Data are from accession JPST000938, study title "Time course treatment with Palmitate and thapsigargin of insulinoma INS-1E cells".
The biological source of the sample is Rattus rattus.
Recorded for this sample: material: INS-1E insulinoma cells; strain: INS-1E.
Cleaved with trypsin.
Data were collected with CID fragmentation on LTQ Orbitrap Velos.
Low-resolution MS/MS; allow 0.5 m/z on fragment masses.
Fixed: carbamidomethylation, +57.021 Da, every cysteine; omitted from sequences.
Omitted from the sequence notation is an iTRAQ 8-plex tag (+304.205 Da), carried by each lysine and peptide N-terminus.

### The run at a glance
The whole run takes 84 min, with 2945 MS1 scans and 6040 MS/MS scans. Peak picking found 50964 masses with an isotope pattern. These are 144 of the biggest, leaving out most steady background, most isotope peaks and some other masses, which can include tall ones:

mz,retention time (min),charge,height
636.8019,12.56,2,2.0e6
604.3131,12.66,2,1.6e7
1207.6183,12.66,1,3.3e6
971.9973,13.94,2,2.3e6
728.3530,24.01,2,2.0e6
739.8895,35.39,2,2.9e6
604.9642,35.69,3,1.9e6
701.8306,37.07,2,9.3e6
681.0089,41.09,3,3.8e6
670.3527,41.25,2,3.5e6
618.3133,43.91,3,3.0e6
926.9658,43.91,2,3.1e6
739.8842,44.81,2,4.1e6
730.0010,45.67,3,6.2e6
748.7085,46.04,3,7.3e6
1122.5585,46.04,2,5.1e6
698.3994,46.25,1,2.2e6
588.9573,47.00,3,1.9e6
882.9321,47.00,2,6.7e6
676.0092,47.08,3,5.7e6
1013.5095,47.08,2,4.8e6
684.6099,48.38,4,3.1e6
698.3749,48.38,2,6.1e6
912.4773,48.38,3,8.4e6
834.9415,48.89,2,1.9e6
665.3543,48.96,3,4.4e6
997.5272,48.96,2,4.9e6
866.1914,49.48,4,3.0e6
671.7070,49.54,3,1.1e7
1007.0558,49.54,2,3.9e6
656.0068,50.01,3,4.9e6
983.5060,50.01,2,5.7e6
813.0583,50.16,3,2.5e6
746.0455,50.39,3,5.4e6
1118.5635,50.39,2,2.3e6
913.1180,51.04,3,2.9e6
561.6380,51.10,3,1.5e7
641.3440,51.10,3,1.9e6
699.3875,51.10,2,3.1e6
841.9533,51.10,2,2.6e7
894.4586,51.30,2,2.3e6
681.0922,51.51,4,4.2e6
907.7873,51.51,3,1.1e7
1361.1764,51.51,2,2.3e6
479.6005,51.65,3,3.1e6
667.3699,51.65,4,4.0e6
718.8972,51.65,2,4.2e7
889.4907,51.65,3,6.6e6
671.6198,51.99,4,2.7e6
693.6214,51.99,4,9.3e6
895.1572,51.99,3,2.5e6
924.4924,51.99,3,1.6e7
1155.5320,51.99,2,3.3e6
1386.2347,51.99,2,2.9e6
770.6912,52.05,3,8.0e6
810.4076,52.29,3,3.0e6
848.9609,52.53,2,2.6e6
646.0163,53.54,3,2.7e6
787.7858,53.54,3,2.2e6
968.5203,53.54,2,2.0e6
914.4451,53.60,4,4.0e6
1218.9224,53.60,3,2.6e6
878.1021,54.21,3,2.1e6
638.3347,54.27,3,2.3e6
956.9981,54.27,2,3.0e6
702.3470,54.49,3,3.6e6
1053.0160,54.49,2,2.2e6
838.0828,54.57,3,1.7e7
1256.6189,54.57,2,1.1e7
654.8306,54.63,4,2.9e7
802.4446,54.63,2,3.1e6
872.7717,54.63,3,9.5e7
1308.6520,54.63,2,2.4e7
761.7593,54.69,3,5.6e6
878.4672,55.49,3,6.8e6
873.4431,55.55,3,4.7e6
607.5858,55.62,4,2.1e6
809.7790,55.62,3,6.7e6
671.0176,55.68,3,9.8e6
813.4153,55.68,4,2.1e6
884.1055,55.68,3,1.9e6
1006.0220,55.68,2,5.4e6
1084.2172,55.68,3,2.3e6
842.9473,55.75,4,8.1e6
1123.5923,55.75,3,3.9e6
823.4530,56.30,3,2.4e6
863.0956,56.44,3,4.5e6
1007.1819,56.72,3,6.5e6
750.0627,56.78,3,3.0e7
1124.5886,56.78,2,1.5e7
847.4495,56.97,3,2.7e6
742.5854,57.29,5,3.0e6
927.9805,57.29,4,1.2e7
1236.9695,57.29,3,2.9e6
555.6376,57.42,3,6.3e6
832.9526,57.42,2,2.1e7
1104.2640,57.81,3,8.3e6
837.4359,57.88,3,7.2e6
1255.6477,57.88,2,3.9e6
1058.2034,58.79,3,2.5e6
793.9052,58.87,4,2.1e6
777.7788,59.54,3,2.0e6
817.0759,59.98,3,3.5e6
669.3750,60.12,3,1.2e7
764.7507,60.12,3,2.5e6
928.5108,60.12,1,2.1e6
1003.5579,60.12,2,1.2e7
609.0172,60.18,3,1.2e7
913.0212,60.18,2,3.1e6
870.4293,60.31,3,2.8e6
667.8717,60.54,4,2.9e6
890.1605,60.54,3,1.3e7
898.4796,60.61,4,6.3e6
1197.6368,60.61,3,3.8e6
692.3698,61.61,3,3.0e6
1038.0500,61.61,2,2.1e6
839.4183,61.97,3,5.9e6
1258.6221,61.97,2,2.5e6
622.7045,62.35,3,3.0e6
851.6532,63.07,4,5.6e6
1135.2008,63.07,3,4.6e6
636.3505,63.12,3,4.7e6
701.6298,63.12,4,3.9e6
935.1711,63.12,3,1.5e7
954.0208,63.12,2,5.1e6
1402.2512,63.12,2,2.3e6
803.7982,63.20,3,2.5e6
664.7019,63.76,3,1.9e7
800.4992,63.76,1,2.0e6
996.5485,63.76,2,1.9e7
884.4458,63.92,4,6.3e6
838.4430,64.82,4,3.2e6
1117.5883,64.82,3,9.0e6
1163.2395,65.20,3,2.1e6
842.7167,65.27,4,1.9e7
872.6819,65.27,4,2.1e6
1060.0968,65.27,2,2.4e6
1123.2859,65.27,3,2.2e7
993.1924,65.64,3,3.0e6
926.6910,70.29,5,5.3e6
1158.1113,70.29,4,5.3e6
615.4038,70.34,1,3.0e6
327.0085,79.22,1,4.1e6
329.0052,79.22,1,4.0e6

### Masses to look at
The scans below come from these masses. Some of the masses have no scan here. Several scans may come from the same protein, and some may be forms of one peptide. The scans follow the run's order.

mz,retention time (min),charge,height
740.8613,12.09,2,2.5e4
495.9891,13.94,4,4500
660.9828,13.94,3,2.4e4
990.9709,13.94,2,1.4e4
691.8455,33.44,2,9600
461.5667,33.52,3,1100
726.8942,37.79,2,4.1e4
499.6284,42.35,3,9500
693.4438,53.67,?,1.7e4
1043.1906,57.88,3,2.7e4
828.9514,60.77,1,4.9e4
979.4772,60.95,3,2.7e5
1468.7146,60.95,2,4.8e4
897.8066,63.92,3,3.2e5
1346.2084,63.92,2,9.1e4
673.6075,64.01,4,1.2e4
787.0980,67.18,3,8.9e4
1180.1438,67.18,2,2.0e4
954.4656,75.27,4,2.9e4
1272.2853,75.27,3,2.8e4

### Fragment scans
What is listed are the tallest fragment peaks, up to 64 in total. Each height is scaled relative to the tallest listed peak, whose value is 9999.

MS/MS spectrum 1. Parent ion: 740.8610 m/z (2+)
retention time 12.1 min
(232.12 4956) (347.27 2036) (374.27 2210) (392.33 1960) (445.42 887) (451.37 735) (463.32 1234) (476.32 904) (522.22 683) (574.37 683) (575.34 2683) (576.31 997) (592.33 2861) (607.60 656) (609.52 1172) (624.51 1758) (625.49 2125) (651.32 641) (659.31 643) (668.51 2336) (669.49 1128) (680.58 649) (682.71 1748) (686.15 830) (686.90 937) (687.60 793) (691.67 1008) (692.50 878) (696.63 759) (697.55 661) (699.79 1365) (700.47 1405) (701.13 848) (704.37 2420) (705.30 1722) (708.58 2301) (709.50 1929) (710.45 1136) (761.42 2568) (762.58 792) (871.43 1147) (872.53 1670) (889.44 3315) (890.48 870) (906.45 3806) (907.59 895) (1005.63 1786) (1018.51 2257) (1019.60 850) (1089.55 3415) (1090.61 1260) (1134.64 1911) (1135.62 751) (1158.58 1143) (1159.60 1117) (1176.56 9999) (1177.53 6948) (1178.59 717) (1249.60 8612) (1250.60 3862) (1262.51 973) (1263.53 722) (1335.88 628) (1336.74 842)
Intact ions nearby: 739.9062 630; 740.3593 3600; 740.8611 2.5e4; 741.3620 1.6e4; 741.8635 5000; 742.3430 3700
Assignment: SAEQGEVEN[Deamidated]GR
Estimated probability: 0.99
Assigned peaks:
ion	m/z
y2+	232.12
y3+	347.27
y4+	476.32
y5+	575.34
y6+	704.37
y7+	761.42
y8+	889.44
y9+	1018.51
y10+	1089.55
b1+	392.33
b2+	463.32
b3+	592.33
b6+	906.45
b7+	1005.63
b8+	1134.64
b9+	1249.60
y8-H2O+	871.43
b3-H2O+	574.37
b2-H2O+ or y8++	445.42
y5+ 13C	576.31
y7+ 13C	762.58
y8+ 13C	890.48
b6+ 13C	907.59
y9+ 13C	1019.60
y10+ 13C	1090.61
b8+ 13C	1135.62
b9+ 13C	1250.60

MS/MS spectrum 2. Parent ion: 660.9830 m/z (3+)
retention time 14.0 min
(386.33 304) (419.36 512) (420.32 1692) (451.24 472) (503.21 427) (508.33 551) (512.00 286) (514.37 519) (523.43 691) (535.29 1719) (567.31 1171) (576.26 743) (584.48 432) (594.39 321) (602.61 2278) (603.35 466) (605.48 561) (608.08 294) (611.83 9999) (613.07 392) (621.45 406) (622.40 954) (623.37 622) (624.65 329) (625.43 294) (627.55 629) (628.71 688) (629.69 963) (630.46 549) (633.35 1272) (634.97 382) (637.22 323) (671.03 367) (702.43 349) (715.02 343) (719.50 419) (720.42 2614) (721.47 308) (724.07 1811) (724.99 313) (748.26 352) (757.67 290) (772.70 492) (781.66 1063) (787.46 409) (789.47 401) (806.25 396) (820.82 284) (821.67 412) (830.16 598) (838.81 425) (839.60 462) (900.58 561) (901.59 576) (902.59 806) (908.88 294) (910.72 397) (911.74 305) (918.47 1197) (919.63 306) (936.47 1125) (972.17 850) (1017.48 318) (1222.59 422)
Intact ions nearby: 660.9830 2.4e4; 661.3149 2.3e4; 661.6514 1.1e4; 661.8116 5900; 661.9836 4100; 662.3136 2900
Assignment: HTLDMLESSQDNMR
Estimated probability: 0.90
Assigned peaks:
ion	m/z
y3+	420.32
y4+	535.29
y7++	419.36
b5+	902.59
b10++	724.07
b11++	781.66

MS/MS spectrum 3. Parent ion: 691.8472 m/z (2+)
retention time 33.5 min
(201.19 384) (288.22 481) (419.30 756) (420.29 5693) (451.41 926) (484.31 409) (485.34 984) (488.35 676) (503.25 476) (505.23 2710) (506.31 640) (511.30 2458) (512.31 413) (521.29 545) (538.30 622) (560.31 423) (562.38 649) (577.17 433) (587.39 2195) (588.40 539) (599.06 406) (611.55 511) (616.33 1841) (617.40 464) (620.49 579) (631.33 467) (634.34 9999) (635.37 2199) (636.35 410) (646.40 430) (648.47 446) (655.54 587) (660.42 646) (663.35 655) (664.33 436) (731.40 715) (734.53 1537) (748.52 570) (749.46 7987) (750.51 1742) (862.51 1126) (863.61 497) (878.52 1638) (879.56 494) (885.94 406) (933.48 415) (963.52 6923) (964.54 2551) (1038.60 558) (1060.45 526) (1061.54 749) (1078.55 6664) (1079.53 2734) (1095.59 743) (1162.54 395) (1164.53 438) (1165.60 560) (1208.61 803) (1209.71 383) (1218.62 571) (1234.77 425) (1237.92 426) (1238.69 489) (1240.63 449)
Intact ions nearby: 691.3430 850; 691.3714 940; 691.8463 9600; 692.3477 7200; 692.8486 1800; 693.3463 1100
Assignment: DTLDECGLR
Estimated probability: 0.99
Assigned peaks:
ion	m/z
y2+	288.22
y4+	505.23
y5+	634.34
y7+	862.51
y8+	963.52
b1+	420.29
b2+	521.29
b5+	878.52
b6+	1038.60
b7+	1095.59
b8+	1208.61
y4-NH3+	488.35
b2-H2O+	503.25
b3-H2O+ or y5-H2O+	616.33
y6+ or b4+	749.46
y4+ 13C	506.31
y5+ 13C	635.37
y7+ 13C	863.61
b5+ 13C	879.56
y8+ 13C	964.54
b8+ 13C	1209.71

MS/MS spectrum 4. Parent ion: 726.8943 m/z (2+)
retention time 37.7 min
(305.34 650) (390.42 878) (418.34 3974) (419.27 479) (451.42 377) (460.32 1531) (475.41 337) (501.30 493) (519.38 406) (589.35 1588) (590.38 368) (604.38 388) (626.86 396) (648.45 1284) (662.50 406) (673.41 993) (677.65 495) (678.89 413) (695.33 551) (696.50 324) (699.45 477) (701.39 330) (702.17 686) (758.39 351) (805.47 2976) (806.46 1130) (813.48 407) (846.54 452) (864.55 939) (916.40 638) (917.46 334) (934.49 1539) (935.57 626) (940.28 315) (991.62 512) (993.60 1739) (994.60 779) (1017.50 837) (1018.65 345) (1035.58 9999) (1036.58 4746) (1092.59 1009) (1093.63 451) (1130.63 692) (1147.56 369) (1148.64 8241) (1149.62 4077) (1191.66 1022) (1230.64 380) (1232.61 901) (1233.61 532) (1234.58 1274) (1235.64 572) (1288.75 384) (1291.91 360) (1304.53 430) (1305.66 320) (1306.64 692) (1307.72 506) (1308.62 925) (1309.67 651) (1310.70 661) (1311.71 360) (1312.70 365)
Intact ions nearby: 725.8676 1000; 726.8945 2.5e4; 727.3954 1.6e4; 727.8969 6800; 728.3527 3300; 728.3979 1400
Assignment: ITESEEVVSR
Estimated probability: 0.99
Assigned peaks:
ion	m/z
y4+	460.32
y5+	589.35
y7+	805.47
y8+	934.49
y9+	1035.58
b1+	418.34
b2+	519.38
b3+	648.45
b5+	864.55
b6+	993.60
b7+	1092.59
b8+	1191.66
y6-NH3+	701.39
y8-H2O+	916.40
y9-H2O+	1017.50
b2-H2O+	501.30
b5-H2O+	846.54
a1+	390.42
b1+ 13C	419.27
y5+ 13C	590.38
y7+ 13C	806.46
y8+ 13C	935.57
b6+ 13C	994.60
y9-H2O+ 13C	1018.65
y9+ 13C	1036.58
b7+ 13C	1093.63

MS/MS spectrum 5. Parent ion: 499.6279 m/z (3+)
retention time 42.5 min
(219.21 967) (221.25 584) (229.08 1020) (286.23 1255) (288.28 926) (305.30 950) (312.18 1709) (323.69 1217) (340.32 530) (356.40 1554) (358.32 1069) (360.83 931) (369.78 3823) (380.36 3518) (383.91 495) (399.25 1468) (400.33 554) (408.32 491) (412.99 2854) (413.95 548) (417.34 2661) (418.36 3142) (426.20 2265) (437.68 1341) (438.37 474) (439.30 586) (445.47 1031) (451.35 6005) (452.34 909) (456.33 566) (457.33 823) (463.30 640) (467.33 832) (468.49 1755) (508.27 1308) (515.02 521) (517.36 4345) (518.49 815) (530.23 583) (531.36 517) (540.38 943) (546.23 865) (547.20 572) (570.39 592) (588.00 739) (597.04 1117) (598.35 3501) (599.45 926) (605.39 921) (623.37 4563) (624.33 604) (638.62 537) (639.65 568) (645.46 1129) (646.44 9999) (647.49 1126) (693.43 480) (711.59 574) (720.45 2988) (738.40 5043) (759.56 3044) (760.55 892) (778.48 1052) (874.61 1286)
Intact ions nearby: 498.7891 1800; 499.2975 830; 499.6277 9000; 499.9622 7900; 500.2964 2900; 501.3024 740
Assignment: LVEIDN[Deamidated]GK
Estimated probability: 0.99
Assigned peaks:
ion	m/z
y1+	451.35
y2+	508.27
y3+	623.37
y3++	312.18
y4+	738.40
y4++	369.78
y5++	426.20
y7++	540.38
b1+	418.36
b2+	517.36
b3+	646.44
b4+	759.56
b4++	380.36
b5+	874.61
y3-H2O+	605.39
y4-H2O+	720.45
y1+ 13C	452.34
b2+ 13C	518.49
y3+ 13C	624.33
b3+ 13C	647.49
b4+ 13C	760.55

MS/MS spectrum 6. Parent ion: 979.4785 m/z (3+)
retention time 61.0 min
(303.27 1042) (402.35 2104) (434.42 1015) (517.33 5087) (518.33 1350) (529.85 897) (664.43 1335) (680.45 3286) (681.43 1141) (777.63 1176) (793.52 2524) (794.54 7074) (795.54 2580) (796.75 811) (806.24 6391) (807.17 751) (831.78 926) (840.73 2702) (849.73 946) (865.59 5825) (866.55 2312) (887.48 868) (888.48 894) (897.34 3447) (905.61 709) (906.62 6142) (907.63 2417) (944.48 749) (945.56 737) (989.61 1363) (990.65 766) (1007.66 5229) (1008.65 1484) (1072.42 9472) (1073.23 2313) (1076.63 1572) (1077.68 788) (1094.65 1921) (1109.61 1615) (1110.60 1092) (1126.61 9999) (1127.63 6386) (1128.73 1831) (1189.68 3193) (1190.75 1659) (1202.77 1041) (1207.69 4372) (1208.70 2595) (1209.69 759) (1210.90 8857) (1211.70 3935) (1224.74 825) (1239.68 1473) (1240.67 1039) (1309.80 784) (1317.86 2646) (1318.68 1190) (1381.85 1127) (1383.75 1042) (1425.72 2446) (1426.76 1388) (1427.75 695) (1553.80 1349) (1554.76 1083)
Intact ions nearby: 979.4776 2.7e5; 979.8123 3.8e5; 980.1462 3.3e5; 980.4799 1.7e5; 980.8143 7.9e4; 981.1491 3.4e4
Assignment: ETEEITSLW[Dioxidation]QGSLFNANYDVQR
Estimated probability: 0.90
Assigned peaks:
ion	m/z
y2+	303.27
y3+	402.35
y4+	517.33
y5+	680.45
y6+	794.54
y9+	1126.61
y10+	1239.68
y12+	1383.75
b1+	434.42
b3+	664.43
b4+	793.52
b6+	1007.66
b7+	1094.65
b8+	1207.69
b9+	1425.72
b10+	1553.80
b11++	806.24
b12++	849.73
b18++	1210.90
b20++	1317.86
b21++	1381.85
y9-NH3+	1109.61
y11-NH3+	1309.80
b5-H2O+	888.48
b6-H2O+	989.61
b7-H2O+	1076.63
b8-H2O+	1189.68
b12-H2O++	840.73
b13-H2O++	897.34
y7+ or y14++	865.59
b16++ or y18++	1072.42
y4+ 13C	518.33
y5+ 13C	681.43
y6+ 13C	795.54
b6-H2O+ 13C	990.65
b6+ 13C	1008.65
b7-H2O+ 13C	1077.68
y9-NH3+ 13C	1110.60
y9+ 13C	1127.63
b8-H2O+ 13C	1190.75
b8+ 13C	1208.70
y10+ 13C	1240.67
b9+ 13C	1426.76
b10+ 13C	1554.76

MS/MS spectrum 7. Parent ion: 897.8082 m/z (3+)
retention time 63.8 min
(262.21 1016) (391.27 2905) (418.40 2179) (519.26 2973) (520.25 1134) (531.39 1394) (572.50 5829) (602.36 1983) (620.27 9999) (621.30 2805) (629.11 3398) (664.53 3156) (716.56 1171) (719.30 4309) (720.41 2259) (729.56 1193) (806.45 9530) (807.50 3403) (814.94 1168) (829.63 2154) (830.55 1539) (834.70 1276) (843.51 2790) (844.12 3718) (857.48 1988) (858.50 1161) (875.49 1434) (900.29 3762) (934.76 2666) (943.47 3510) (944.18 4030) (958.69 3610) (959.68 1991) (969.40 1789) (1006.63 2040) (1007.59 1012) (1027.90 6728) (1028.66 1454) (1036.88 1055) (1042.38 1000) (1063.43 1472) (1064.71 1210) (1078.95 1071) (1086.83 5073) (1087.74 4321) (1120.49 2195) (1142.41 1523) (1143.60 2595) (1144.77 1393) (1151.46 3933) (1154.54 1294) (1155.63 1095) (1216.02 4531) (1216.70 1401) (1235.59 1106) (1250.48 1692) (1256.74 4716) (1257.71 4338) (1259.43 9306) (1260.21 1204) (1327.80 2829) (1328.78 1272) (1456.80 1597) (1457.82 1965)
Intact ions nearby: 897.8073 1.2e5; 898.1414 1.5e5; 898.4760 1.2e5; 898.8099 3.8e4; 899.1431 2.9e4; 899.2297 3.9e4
Assignment: ILANLEQGLAEDGGLSSVTQESR
Estimated probability: 0.99
Assigned peaks:
ion	m/z
y2+	262.21
y3+	391.27
y4+	519.26
y5+	620.27
y6+	719.30
y7+	806.45
y9+	1006.63
y10+	1063.43
y11+	1120.49
y12+	1235.59
b1+	418.40
b2+	531.39
b4+	716.56
b5+	829.63
b6+	958.69
b8+	1143.60
b8++	572.50
b9+	1256.74
b10+	1327.80
b10++	664.53
b11+	1456.80
b13++	814.94
b14++	843.51
b15++	900.29
b16++	943.47
b20++	1151.46
b21++	1216.02
b22++	1259.43
y8-H2O+	875.49
b14-H2O++	834.70
b16-H2O++	934.76
b3+ or y5-H2O+	602.36
b19++ or b7+	1086.83
y4+ 13C	520.25
y5+ 13C	621.30
y6+ 13C	720.41
y7+ 13C	807.50
b6+ 13C	959.68
y9+ 13C	1007.59
b8+ 13C	1144.77
b9+ 13C	1257.71
b10+ 13C	1328.78

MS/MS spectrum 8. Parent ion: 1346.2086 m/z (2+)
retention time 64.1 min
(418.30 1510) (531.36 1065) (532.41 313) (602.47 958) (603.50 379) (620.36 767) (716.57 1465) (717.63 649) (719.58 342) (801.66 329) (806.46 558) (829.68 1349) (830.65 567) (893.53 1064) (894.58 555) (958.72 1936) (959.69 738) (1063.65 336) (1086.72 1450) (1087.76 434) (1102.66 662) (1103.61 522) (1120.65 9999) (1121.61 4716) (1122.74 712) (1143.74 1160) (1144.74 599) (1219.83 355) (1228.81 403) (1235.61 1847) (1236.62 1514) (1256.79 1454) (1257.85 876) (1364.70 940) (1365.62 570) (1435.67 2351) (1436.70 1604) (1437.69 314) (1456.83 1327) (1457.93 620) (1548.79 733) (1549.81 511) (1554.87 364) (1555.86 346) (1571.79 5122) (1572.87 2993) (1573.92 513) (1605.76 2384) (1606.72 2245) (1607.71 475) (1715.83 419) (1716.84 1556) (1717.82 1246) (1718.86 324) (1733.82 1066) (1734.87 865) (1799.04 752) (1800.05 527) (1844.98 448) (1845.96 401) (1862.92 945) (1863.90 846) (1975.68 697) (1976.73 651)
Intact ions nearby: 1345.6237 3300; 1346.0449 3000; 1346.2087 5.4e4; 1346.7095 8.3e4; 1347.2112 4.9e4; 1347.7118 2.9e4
Same neutral mass as scan 7, in a different charge state and at about the same time. Shared peaks include scan 7's b9+, b11+, y5+, y6+, y7+, y10+, y11+ and y12+.
Assignment: ILANLEQGLAEDGGLSSVTQESR
Estimated probability: 0.99
Assigned peaks:
ion	m/z
y5+	620.36
y6+	719.58
y7+	806.46
y8+	893.53
y10+	1063.65
y11+	1120.65
y12+	1235.61
y13+	1364.70
y14+	1435.67
y15+	1548.79
y16+	1605.76
y17+	1733.82
y18+	1862.92
b1+	418.30
b2+	531.36
b3+	602.47
b4+	716.57
b5+	829.68
b6+	958.72
b7+	1086.72
b8+	1143.74
b9+	1256.79
b11+	1456.83
b12+	1571.79
b15+	1799.04
y11-H2O+	1102.66
y17-H2O+	1715.83
y17-NH3+	1716.84
y18-H2O+	1844.98
b12-NH3+	1554.87
a5+	801.66
a9+	1228.81
b2+ 13C	532.41
b3+ 13C	603.50
b4+ 13C	717.63
b5+ 13C	830.65
y8+ 13C	894.58
b6+ 13C	959.69
b7+ 13C	1087.76
y11+ 13C	1121.61
b8+ 13C	1144.74
y12+ 13C	1236.62
b9+ 13C	1257.85
y13+ 13C	1365.62
y14+ 13C	1436.70
b11+ 13C	1457.93
y15+ 13C	1549.81
b12-NH3+ 13C	1555.86
b12+ 13C	1572.87
y16+ 13C	1606.72
y17-NH3+ 13C	1717.82
y17+ 13C	1734.87
b15+ 13C	1800.05
y18+ 13C	1863.90

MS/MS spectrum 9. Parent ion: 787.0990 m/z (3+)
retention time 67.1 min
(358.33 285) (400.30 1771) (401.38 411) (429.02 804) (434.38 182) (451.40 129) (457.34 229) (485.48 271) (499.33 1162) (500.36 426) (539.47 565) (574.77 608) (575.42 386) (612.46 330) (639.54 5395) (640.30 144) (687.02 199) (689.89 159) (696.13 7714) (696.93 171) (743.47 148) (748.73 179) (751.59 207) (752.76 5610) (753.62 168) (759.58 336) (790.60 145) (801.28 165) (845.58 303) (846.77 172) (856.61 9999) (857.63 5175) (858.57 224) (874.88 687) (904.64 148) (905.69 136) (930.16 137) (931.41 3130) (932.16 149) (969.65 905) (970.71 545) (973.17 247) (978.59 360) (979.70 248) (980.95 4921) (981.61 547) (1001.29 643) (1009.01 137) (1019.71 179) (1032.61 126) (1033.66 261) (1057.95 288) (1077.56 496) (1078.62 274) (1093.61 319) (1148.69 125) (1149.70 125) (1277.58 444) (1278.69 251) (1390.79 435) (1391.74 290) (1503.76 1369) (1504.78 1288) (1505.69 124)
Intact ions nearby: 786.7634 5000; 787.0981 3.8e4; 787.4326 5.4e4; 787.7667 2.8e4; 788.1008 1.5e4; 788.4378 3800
Assignment: EAGADTEVAELLPFLVPGAR
Estimated probability: 0.99
Assigned peaks:
ion	m/z
y4+	400.30
y5+	499.33
y6+	612.46
y7+	759.58
y8+	856.61
y8++	429.02
y9+	969.65
y9++	485.48
b7+	978.59
b8+	1077.56
b10+	1277.58
b10++	639.54
b11+	1390.79
b11++	696.13
b12+	1503.76
b12++	752.76
b15++	931.41
b16++	980.95
y4+ 13C	401.38
y5+ 13C	500.36
y8+ 13C	857.63
y9+ 13C	970.71
b7+ 13C	979.70
b8+ 13C	1078.62
b10+ 13C	1278.69
b11+ 13C	1391.74
b12+ 13C	1504.78

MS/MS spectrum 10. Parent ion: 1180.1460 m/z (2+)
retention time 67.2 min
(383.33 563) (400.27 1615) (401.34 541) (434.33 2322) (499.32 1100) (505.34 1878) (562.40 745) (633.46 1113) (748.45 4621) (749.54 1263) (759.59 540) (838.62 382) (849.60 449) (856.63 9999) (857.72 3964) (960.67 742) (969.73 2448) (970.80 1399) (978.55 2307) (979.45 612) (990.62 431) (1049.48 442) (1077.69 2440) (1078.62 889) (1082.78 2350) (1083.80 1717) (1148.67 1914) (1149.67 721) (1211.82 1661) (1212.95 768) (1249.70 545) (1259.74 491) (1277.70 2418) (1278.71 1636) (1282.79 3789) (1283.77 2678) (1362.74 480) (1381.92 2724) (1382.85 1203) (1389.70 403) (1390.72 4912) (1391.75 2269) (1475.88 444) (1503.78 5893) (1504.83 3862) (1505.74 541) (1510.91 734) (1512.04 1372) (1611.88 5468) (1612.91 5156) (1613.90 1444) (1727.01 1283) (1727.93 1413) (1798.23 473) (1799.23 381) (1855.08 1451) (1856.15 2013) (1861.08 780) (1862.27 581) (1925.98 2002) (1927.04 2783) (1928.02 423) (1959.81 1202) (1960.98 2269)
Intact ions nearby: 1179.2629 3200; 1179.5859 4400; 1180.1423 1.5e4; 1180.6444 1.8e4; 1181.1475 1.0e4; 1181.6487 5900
The same neutral mass as scan 9, at another charge and at about the same time. The peaks in common include scan 9's b10+, b11+, b12+, y4+, y5+, y7+, y8+ and y9+.
Assignment: EAGADTEVAELLPFLVPGAR
Estimated probability: 0.99
Assigned peaks:
ion	m/z
y4+	400.27
y5+	499.32
y7+	759.59
y8+	856.63
y9+	969.73
y10+	1082.78
y11+	1211.82
y12+	1282.79
y13+	1381.92
y14+	1510.91
y15+	1611.88
y16+	1727.01
y17+	1798.23
y18+	1855.08
y19+	1925.98
b1+	434.33
b2+	505.34
b3+	562.40
b4+	633.46
b5+	748.45
b6+	849.60
b7+	978.55
b8+	1077.69
b9+	1148.67
b10+	1277.70
b11+	1390.72
b12+	1503.78
b15+	1861.08
y4-NH3+	383.33
y8-H2O+	838.62
b7-H2O+	960.67
b10-H2O+	1259.74
a8+	1049.48
a10+	1249.70
a11+	1362.74
a12+	1475.88
y4+ 13C	401.34
b5+ 13C	749.54
y8+ 13C	857.72
y9+ 13C	970.80
b7+ 13C	979.45
b8+ 13C	1078.62
y10+ 13C	1083.80
b9+ 13C	1149.67
y11+ 13C	1212.95
b10+ 13C	1278.71
y12+ 13C	1283.77
y13+ 13C	1382.85
b11+ 13C	1391.75
b12+ 13C	1504.83
y15+ 13C	1612.91
y16+ 13C	1727.93
y17+ 13C	1799.23
y18+ 13C	1856.15
b15+ 13C	1862.27
y19+ 13C	1927.04

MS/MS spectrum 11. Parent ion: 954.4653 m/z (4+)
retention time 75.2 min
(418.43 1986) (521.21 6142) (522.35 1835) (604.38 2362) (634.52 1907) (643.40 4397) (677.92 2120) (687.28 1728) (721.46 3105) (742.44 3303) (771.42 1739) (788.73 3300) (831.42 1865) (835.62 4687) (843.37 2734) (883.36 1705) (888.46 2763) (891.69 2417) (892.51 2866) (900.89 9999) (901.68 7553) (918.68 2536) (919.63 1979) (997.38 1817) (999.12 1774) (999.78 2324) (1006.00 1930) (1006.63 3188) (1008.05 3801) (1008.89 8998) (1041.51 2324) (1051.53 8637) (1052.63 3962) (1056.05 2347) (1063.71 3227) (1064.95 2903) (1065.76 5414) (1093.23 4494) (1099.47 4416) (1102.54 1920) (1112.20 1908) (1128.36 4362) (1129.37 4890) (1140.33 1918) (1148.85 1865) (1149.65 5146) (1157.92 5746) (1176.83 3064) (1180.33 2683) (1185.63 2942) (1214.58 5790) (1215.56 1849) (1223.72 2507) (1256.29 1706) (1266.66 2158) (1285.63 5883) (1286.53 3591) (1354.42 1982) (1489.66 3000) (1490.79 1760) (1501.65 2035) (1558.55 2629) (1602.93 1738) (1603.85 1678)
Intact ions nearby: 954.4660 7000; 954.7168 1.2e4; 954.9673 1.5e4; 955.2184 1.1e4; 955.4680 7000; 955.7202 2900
Assignment: SGM[Oxidation]YEYYASEGQNPLPFALAELIDNSLSATSR
Estimated probability: 0.90
Assigned peaks:
ion	m/z
y5+	521.21
y6+	634.52
y7+	721.46
y8+	835.62
y8++	418.43
y10+	1063.71
y11+	1176.83
y14+	1489.66
y19++	1008.05
y21++	1129.37
y22++	1157.92
b5+	888.46
b6+	1051.53
b7+	1214.58
b8+	1285.63
b10+	1501.65
b11+	1558.55
b17++	1128.36
y19-H2O++	999.12
y22-H2O++	1148.85
y5+ 13C	522.35
b6+ 13C	1052.63
b7+ 13C	1215.56
b8+ 13C	1286.53

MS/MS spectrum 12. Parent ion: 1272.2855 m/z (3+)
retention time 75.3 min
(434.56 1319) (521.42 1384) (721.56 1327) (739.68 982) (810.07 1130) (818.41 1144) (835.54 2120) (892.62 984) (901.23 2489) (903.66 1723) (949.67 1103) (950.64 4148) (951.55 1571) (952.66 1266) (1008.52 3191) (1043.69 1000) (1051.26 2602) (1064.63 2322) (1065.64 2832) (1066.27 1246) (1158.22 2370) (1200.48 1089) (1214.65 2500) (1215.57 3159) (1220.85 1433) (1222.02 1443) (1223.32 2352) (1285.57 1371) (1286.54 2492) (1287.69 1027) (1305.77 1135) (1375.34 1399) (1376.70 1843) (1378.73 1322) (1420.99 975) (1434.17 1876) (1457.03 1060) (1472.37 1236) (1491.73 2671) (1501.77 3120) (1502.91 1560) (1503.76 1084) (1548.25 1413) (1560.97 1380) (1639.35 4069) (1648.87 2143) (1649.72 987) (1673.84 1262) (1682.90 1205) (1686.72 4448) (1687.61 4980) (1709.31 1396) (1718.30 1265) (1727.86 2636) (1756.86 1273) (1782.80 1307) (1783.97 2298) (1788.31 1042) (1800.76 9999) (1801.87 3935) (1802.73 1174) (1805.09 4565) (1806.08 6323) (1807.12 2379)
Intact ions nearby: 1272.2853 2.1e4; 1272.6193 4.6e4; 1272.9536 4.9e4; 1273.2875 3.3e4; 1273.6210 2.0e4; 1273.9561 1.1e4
Same neutral mass as scan 11, at another charge and at about the same time. Recurring here: that scan's b7+, b8+, b10+, y5+, y7+, y8+ and y19++.
Assignment: SGM[Oxidation]YEYYASEGQNPLPFALAELIDNSLSATSR
Estimated probability: 0.99
Assigned peaks:
ion	m/z
y4+	434.56
y5+	521.42
y7+	721.56
y8+	835.54
y9+	950.64
y12+	1305.77
y15+	1560.97
y17+	1805.09
y19++	1008.52
b7+	1214.65
b8+	1285.57
b10+	1501.77
b12+	1686.72
b13+	1800.76
y8-NH3+	818.41
b13-H2O+	1782.80
y13+ or b22++	1376.70
y9+ 13C	951.55
b10+ 13C	1502.91
b12+ 13C	1687.61
b13+ 13C	1801.87
y17+ 13C	1806.08

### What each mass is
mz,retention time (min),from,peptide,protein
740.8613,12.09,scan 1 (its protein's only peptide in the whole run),SAEQGEVEN[Deamidated]GR,Trappc6b (rests on one peptide)
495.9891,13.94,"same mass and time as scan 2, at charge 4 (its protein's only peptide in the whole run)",HTLDMLESSQDNMR,Plcl2 (rests on one peptide)
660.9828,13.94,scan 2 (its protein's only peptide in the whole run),HTLDMLESSQDNMR,Plcl2 (rests on one peptide)
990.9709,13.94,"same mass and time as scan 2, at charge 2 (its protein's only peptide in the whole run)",HTLDMLESSQDNMR,Plcl2 (rests on one peptide)
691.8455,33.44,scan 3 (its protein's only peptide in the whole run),DTLDECGLR,Dmxl2 (rests on one peptide)
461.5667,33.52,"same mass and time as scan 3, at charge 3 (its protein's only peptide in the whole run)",DTLDECGLR,Dmxl2 (rests on one peptide)
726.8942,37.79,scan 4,ITESEEVVSR,Lmna
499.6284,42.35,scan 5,LVEIDN[Deamidated]GK,Lmna
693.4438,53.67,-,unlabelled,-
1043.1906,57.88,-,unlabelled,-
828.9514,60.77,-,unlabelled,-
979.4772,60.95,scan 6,ETEEITSLW[Dioxidation]QGSLFNANYDVQR,Mesd
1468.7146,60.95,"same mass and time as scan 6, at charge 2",ETEEITSLW[Dioxidation]QGSLFNANYDVQR,Mesd
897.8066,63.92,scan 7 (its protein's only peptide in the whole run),ILANLEQGLAEDGGLSSVTQESR,Trappc12 (rests on one peptide)
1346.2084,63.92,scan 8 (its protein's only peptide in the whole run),ILANLEQGLAEDGGLSSVTQESR,Trappc12 (rests on one peptide)
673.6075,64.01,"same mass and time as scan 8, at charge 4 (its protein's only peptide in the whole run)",ILANLEQGLAEDGGLSSVTQESR,Trappc12 (rests on one peptide)
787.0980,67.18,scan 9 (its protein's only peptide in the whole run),EAGADTEVAELLPFLVPGAR,Hgh1 (rests on one peptide)
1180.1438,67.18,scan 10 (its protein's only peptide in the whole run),EAGADTEVAELLPFLVPGAR,Hgh1 (rests on one peptide)
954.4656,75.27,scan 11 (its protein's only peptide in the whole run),SGM[Oxidation]YEYYASEGQNPLPFALAELIDNSLSATSR,Smchd1 (rests on one peptide)
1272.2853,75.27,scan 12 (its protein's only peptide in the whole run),SGM[Oxidation]YEYYASEGQNPLPFALAELIDNSLSATSR,Smchd1 (rests on one peptide)

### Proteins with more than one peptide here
- Scans 4 and 5: 2 peptides of Prelamin-A/C (Lmna, P48679, Rattus norvegicus). These scans cover residues 63-72 and 226-233 of its 665 residues.